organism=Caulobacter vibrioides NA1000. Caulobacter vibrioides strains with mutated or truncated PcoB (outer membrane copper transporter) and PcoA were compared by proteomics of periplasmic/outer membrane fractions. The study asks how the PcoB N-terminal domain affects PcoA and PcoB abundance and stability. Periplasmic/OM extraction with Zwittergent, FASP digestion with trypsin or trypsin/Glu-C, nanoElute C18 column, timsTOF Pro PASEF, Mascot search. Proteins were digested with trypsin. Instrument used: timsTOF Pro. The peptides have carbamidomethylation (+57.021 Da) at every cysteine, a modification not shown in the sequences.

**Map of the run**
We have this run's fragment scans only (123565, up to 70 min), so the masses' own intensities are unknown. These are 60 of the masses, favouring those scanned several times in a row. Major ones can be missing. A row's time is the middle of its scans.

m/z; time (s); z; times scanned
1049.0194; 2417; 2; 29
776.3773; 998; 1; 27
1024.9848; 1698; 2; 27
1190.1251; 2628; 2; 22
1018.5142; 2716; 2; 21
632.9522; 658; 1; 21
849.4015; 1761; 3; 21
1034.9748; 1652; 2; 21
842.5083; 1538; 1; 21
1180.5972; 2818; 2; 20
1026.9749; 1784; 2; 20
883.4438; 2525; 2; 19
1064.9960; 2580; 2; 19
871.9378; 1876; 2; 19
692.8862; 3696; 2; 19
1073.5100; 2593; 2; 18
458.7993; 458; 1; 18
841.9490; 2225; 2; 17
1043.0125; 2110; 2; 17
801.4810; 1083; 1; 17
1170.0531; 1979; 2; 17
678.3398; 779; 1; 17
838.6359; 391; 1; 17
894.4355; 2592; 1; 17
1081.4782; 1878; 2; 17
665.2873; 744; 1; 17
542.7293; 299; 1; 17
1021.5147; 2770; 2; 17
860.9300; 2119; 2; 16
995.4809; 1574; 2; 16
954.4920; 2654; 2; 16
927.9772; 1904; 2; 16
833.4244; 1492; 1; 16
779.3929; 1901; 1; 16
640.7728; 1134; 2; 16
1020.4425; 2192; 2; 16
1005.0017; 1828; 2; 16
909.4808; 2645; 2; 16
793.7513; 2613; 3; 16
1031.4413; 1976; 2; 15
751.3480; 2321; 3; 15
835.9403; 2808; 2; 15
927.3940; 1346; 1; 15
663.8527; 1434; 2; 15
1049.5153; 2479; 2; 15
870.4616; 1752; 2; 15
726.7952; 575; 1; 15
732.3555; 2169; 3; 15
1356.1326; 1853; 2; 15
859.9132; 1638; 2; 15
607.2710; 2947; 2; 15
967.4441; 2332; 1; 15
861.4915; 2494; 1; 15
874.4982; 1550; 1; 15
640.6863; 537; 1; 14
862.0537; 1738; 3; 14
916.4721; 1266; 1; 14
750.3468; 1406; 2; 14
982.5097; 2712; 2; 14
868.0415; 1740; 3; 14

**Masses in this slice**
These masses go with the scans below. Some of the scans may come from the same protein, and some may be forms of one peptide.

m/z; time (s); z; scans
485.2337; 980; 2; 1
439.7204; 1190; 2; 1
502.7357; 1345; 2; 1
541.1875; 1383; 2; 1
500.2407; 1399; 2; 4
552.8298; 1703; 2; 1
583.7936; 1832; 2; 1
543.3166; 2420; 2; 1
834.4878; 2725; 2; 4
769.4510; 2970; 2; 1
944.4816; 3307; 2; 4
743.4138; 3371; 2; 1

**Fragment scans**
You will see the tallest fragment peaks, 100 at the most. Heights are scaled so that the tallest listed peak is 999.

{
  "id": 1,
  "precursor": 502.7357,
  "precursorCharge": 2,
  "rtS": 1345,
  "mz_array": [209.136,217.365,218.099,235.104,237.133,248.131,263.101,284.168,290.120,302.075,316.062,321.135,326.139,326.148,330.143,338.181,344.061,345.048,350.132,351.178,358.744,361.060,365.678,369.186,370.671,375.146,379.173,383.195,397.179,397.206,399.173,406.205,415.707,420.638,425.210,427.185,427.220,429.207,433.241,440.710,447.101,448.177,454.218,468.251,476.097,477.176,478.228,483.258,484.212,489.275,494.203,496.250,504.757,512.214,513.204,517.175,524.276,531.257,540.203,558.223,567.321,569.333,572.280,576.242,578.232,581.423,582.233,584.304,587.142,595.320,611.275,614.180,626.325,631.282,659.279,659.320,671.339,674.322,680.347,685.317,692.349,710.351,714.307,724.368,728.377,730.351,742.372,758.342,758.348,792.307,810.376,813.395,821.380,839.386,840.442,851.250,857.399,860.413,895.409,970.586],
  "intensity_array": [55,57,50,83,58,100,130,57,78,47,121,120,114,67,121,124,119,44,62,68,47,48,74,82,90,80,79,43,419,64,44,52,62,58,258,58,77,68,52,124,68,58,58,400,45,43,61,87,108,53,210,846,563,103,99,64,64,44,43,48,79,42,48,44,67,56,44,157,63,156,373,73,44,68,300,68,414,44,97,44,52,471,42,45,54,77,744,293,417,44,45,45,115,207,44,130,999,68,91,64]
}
Labelled peaks:
y4 483.26
y5 +T 584.30
y6 +S 671.34
y7 +A 742.37
b2 +FD 263.10
b6 659.28
b6++ 330.14
b7 +V 758.35
b8++ +V 429.21
y7-H2O 724.37
y8-H2O 839.39
b6-H2O++ 321.14
b7-H2O++ 370.67
a2 235.10
a6 631.28
a7 730.35
int(STH) 326.15
int(THV) 338.18
First choice: FDASTHVVE - high

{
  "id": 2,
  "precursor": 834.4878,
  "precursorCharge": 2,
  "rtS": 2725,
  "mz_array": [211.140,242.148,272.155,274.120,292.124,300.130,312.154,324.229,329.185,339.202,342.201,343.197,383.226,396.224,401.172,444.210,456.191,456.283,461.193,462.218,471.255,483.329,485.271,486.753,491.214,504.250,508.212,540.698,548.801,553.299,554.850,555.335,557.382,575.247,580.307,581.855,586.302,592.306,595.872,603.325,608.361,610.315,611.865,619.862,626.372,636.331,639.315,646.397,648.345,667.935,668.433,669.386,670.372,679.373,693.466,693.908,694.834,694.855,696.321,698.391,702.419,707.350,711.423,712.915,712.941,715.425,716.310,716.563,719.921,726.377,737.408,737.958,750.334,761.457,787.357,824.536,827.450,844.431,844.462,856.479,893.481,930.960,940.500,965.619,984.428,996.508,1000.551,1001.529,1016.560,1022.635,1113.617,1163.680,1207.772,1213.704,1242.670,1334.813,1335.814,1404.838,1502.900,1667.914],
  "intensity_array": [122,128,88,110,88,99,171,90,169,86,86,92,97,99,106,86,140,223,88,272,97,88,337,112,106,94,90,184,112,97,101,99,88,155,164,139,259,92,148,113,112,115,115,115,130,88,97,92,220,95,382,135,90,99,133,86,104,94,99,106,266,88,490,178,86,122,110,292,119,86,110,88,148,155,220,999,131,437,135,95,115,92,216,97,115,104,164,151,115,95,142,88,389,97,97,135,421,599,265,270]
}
Labelled peaks:
y4 462.22
y8 844.43
y9 +R 1000.55
y10 +L 1113.62
b3 +AVA 242.15
b4 +T 343.20
b5 +L 456.28
b7 +VL 668.43
b8 +R 824.54
b10 +PT 1022.64
b13 +ALQ 1334.81
b14++ +S 711.42
y4-H2O 444.21
y10-NH3++ 548.80
b14-NH3 1404.84
b14-H2O++ 702.42
b15-H2O 1502.90
int(PTAL) 383.23
First choice: AVATLVLRPTALQSVE - high

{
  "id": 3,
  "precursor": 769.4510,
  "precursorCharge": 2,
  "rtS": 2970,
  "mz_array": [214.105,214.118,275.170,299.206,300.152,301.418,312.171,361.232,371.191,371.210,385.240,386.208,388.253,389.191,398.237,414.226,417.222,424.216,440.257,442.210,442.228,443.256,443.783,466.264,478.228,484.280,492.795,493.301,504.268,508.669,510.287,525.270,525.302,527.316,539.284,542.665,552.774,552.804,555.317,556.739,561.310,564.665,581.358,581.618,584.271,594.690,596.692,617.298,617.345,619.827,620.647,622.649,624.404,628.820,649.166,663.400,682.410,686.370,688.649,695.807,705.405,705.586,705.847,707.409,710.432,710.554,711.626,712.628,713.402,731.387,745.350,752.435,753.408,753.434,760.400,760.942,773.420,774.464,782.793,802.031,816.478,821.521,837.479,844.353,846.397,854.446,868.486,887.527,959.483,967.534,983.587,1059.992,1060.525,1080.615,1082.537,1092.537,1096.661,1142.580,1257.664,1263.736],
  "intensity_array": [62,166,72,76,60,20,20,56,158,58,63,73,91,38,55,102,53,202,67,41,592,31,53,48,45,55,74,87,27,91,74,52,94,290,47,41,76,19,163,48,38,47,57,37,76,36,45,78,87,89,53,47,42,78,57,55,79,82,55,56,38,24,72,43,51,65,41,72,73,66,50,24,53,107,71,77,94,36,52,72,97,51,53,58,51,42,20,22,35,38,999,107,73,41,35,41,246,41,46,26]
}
Labelled peaks:
y2 +QK 275.17
y3 +L 388.25
y9 983.59
y10 +I 1096.66
b3 +AAA 214.12
b5 +LD 442.23
b6 +I 555.32
b13 1263.74
b5-H2O 424.22
a6 527.32
prec-NH3++ 760.94
int(ALD) 300.15
int(AALD) 371.19
int(PISNL) 525.30
First choice: AAALDIPISNLALQK - fairly high

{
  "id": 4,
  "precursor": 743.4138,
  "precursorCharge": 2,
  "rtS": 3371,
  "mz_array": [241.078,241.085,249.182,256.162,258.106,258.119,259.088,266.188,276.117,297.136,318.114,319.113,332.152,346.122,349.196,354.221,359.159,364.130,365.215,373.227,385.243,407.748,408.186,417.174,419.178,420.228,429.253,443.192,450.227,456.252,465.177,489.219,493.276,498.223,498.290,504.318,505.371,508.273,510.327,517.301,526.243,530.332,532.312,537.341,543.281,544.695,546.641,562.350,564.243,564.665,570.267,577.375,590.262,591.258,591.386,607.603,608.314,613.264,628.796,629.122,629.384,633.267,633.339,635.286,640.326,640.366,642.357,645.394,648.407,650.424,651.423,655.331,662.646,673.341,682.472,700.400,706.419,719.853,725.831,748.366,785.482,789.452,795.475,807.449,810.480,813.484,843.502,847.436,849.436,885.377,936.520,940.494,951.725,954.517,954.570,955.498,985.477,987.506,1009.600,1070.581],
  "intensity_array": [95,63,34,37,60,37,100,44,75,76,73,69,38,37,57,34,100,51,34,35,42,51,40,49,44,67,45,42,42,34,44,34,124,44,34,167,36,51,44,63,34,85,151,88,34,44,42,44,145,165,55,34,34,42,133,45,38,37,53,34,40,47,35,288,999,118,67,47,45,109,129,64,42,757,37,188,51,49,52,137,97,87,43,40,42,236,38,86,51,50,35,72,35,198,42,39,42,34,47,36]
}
Labelled peaks:
y3 +SEE 364.13
y6 +PVI 673.34
y9 +PAI 954.52
b3 +LAA 256.16
b5 +LY 532.31
b7 +PA 700.40
b8 +I 813.48
b10 +PV 1009.60
y2-H2O 259.09
y3-H2O 346.12
y6-H2O 655.33
y9-H2O 936.52
b8-H2O 795.48
a5 504.32
int(PAIPVI) 591.39
First choice: LAALYPAIPVISEE - medium

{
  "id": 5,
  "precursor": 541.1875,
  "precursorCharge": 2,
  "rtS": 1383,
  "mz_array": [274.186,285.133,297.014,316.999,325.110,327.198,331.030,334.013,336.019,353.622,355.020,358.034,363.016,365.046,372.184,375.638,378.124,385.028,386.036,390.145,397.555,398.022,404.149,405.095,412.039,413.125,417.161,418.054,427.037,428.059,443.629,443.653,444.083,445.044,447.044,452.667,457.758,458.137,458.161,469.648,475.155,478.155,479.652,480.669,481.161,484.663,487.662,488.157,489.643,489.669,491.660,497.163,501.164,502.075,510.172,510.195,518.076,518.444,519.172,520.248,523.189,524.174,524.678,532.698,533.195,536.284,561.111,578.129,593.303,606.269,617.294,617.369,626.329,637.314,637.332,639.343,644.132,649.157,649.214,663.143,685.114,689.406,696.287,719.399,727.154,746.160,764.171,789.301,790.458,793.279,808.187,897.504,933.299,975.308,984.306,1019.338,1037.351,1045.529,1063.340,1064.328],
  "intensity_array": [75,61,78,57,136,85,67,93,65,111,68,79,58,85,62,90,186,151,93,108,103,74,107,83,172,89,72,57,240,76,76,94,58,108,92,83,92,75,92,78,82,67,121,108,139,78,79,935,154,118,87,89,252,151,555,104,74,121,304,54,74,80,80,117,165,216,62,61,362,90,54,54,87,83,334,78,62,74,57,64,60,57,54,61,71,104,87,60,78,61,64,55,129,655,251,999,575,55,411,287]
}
Labelled peaks: no assignments
First choice: unknown

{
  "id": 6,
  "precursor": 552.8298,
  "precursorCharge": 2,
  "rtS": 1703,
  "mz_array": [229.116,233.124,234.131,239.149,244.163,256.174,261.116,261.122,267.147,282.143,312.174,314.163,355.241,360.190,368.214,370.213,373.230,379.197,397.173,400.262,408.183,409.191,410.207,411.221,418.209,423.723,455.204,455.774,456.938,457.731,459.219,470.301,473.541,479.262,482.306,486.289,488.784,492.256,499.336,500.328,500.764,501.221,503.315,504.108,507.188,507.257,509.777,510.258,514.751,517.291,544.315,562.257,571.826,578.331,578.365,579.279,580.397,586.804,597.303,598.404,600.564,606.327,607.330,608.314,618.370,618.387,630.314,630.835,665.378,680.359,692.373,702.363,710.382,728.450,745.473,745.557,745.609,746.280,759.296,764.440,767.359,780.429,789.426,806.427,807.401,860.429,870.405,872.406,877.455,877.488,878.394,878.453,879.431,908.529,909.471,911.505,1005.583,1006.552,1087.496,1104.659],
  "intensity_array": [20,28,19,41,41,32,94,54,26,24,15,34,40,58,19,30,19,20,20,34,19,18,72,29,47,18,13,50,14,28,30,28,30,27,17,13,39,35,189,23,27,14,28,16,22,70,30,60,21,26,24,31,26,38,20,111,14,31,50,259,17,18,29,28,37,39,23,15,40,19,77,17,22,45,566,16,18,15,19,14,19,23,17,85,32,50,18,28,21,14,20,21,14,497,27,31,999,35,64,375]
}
Labelled peaks:
y2 +PK 244.16
y3 +R 400.26
y4 +V 499.34
y5 +V 598.40
y6 +F 745.47
y7 +Y 908.53
y8 +P 1005.58
b3 +VPY 360.19
b4 +F 507.26
b5 +V 606.33
y4-NH3 482.31
y6-NH3 728.45
a4 479.26
a5 578.33
prec-NH3++ 544.32
int(VR) 256.17
int(PY) 261.12
int(VVR) 355.24
int(YFV) 410.21
First choice: VPYFVVRPK - high

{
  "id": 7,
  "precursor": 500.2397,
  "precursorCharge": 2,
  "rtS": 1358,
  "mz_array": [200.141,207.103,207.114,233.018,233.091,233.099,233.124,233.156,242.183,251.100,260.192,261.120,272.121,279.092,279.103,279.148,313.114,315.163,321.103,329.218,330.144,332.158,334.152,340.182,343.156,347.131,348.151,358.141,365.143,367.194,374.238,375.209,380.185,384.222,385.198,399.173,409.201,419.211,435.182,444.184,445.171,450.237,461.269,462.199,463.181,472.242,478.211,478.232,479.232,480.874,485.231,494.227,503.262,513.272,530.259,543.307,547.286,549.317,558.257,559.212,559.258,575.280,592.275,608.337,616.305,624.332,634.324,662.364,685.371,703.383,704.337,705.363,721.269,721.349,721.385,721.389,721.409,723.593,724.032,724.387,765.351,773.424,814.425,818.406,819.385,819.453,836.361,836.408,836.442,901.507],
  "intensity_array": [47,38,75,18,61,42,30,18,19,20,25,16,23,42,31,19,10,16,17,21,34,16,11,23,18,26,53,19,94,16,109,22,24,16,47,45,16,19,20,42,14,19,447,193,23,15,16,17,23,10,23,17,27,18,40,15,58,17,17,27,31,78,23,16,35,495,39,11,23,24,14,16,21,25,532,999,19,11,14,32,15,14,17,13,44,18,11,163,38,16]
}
Labelled peaks:
y2 +LK 260.19
y3 +N 374.24
y4 +S 461.27
y5 +Y 624.33
y6 +P 721.39
y7 +D 836.41
b2 +YD 279.09
y2-H2O 242.18
y7-H2O 818.41
y7-NH3 819.39
b3-H2O 358.14
a2 251.10
a3 348.15
int(PY) 261.12
int(SNL) 315.16
int(YSN-H2O) 347.13
int(YSN) 365.14
int(DPYS) 463.18
int(PYSNL) 575.28
First choice: YDPYSNLK - high

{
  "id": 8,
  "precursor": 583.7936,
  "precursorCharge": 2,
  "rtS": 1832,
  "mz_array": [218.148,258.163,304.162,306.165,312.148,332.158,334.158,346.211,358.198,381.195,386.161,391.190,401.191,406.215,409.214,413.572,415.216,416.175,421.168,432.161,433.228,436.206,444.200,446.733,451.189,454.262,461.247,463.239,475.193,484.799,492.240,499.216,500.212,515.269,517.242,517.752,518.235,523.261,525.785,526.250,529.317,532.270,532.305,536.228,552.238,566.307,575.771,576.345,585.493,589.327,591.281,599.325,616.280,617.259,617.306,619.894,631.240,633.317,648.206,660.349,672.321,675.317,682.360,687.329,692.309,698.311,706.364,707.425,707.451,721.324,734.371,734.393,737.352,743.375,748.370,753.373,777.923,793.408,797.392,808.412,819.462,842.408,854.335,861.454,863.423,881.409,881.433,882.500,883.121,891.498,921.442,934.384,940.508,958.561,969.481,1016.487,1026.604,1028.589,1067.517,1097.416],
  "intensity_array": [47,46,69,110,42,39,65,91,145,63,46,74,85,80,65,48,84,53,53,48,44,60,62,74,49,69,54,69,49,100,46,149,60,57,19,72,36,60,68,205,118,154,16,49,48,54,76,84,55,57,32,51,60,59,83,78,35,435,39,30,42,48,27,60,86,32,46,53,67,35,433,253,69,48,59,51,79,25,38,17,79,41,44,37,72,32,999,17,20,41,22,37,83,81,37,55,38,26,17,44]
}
Labelled peaks:
y2 +AK 218.15
y4 +GA 346.21
y6 +AD 532.27
y7 +T 633.32
y8 +T 734.37
y9 +F 881.43
y10 +W 1067.52
b3 +VWF 433.23
b6 +TTA 706.36
y9-H2O 863.42
b3-H2O 415.22
b5-H2O 617.31
a2 258.16
First choice: VWFTTADGAAK - high

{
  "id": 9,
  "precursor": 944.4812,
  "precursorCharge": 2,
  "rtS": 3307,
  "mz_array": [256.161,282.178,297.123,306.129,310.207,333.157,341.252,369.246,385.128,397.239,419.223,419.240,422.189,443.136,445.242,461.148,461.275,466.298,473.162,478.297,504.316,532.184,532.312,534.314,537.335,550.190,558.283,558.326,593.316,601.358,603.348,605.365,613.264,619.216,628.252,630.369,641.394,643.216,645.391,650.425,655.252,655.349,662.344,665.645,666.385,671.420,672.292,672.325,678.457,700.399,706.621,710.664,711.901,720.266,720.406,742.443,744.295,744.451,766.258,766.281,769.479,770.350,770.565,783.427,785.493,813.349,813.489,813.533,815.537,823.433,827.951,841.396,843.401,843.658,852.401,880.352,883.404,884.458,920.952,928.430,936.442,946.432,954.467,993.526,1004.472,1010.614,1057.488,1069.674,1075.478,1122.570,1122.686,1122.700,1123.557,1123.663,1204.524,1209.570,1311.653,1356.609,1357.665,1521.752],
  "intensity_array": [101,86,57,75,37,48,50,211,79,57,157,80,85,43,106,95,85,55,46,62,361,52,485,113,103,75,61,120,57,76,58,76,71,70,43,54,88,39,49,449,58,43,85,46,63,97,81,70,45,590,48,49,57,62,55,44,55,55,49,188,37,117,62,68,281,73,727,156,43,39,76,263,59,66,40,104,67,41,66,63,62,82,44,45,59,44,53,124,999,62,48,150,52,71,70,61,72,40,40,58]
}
Labelled peaks:
y3 +ASE 306.13
y5 +ED 550.19
y7 +SE 766.28
y10 +PVI 1075.48
b3 +LAA 256.16
b4 +L 369.25
b5 +Y 532.31
b7 +PA 700.40
b8 +I 813.49
b11 +PVI 1122.69
y5-H2O 532.18
y10-H2O 1057.49
a4 341.25
a5 504.32
a8 785.49
int(PAI) 282.18
int(ALYP) 445.24
int(SEED) 461.15
int(PAIPV) 478.30
First choice: LAALYPAIPVISEEDASE - fairly high

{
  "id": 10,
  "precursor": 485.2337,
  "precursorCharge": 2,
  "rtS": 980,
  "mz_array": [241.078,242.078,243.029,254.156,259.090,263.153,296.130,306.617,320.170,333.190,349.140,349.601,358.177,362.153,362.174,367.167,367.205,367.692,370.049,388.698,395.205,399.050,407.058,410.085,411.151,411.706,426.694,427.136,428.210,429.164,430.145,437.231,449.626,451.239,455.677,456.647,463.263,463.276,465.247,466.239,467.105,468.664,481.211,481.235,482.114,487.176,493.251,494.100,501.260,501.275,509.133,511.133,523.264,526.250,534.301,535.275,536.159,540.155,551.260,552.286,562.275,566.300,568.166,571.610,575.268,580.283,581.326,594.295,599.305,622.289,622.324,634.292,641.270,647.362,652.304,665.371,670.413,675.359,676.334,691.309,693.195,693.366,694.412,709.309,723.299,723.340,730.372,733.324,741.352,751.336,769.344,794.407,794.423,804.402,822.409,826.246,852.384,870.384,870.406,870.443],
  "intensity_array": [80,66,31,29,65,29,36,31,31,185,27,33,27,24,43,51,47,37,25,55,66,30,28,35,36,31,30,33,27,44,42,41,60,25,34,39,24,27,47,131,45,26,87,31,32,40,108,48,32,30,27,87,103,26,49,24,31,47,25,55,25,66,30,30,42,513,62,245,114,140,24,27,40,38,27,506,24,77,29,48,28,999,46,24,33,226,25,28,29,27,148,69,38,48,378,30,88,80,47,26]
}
Labelled peaks:
y6 575.27
y8 +GH 769.34
y9 +T 870.41
b4 395.21
b5 +A 466.24
b6 +G 523.26
b7 +G 580.28
b8 +L 693.37
b9 +E 822.41
b9++ 411.71
y2-H2O 259.09
y8-H2O 751.34
y9-H2O 852.38
y9-H2O++ 426.69
b7-H2O 562.28
b8-H2O 675.36
b9-H2O 804.40
a4 367.21
a7 552.29
a8 665.37
First choice: VTGHAGGLEE - high

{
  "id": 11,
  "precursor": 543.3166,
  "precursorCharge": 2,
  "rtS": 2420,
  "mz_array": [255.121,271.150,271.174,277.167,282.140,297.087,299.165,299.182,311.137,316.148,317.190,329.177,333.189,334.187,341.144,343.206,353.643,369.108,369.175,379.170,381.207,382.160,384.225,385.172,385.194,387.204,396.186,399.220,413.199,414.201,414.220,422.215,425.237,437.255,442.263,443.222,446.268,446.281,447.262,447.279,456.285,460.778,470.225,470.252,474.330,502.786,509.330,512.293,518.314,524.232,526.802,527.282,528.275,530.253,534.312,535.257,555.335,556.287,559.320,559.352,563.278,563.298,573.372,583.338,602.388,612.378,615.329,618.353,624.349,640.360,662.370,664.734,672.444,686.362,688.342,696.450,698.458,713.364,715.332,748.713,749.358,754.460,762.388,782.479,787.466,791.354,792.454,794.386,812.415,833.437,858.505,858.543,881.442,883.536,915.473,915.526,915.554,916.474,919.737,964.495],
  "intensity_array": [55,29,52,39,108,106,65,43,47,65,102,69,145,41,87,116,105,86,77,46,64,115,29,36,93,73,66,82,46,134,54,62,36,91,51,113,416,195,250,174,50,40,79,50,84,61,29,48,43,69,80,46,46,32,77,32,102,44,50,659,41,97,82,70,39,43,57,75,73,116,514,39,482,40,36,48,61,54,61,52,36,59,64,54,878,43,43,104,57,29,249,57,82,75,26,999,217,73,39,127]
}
Labelled peaks:
y3 +GTR 333.19
y4 +I 446.27
y5 +L 559.35
y6 +L 672.44
y7 +D 787.47
y8 +A 858.51
y9 +G 915.53
b5 414.20
b6 +L 527.28
b7 +L 640.36
y5-H2O++ 271.17
b5-H2O 396.19
b9-H2O 792.45
prec-H2O++ 534.31
First choice: GLGADLLIGTR - high

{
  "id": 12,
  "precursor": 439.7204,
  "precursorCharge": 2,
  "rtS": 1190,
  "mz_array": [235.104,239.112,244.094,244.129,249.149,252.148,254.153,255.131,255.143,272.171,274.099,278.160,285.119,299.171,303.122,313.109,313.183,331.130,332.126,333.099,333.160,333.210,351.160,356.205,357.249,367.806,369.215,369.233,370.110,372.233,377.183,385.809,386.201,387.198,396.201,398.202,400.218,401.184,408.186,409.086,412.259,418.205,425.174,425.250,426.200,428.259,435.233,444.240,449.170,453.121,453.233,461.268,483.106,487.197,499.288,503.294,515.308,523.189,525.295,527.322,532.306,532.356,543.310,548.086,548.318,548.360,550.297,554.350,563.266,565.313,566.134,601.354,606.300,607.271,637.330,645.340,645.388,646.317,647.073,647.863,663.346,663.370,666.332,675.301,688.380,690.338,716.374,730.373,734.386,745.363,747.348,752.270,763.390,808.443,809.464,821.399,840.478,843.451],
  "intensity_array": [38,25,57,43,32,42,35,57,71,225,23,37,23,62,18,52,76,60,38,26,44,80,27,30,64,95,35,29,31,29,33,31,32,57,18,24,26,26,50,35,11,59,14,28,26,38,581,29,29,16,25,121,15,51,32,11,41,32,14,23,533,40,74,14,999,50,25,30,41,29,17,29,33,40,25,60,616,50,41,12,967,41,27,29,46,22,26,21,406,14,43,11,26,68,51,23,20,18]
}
Labelled peaks:
y2 +PR 272.17
y3 +Y 435.23
y4 +I 548.32
y5 +D 663.35
y6 +A 734.39
b6 607.27
y2-NH3 255.14
y3-NH3 418.21
y5-H2O 645.34
y5-NH3 646.32
y6-H2O 716.37
b4-H2O 313.11
b5-H2O 426.20
First choice: GSADIYPR - high

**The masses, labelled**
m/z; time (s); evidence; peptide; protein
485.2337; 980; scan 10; VTGHAGGLEE; Conserved hypothetical membrane protein (A0A0H3CAA0)
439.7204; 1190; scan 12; GSADIYPR; cysQ
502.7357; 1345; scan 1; FDASTHVVE; Serine protease, peptidase family S9A (A0A0H3CD87)
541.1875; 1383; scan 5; no label; -
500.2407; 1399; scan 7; YDPYSNLK; Serine protease, peptidase family S9A (A0A0H3CD87)
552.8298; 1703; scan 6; VPYFVVRPK; Serine protease, peptidase family S9A (A0A0H3CD87)
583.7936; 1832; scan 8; VWFTTADGAAK; cysQ
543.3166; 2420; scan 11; GLGADLLIGTR; cicA
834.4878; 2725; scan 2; AVATLVLRPTALQSVE; Serine protease, peptidase family S9A (A0A0H3CD87)
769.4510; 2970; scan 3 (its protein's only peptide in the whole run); AAALDIPISNLALQK; socA (rests on one peptide)
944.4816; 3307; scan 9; LAALYPAIPVISEEDASE; cysQ
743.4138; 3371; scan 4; LAALYPAIPVISEE (uncertain); cysQ, if the peptide is right

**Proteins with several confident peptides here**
- Scans 1, 2, 6 and 7: 4 peptides of Serine protease, peptidase family S9A (CCNA_03802, A0A0H3CD87). These scans cover residues 349-364, 453-461, 473-481 and 637-644 of its 718 residues.
- Scans 8, 9 and 12: 3 peptides of 3'(2'),5'-bisphosphate nucleotidase CysQ (cysQ, A0A0H3CCK9). These scans cover residues 63-80, 135-145 and 206-213 of its 265 residues. Scan 4 may belong here too.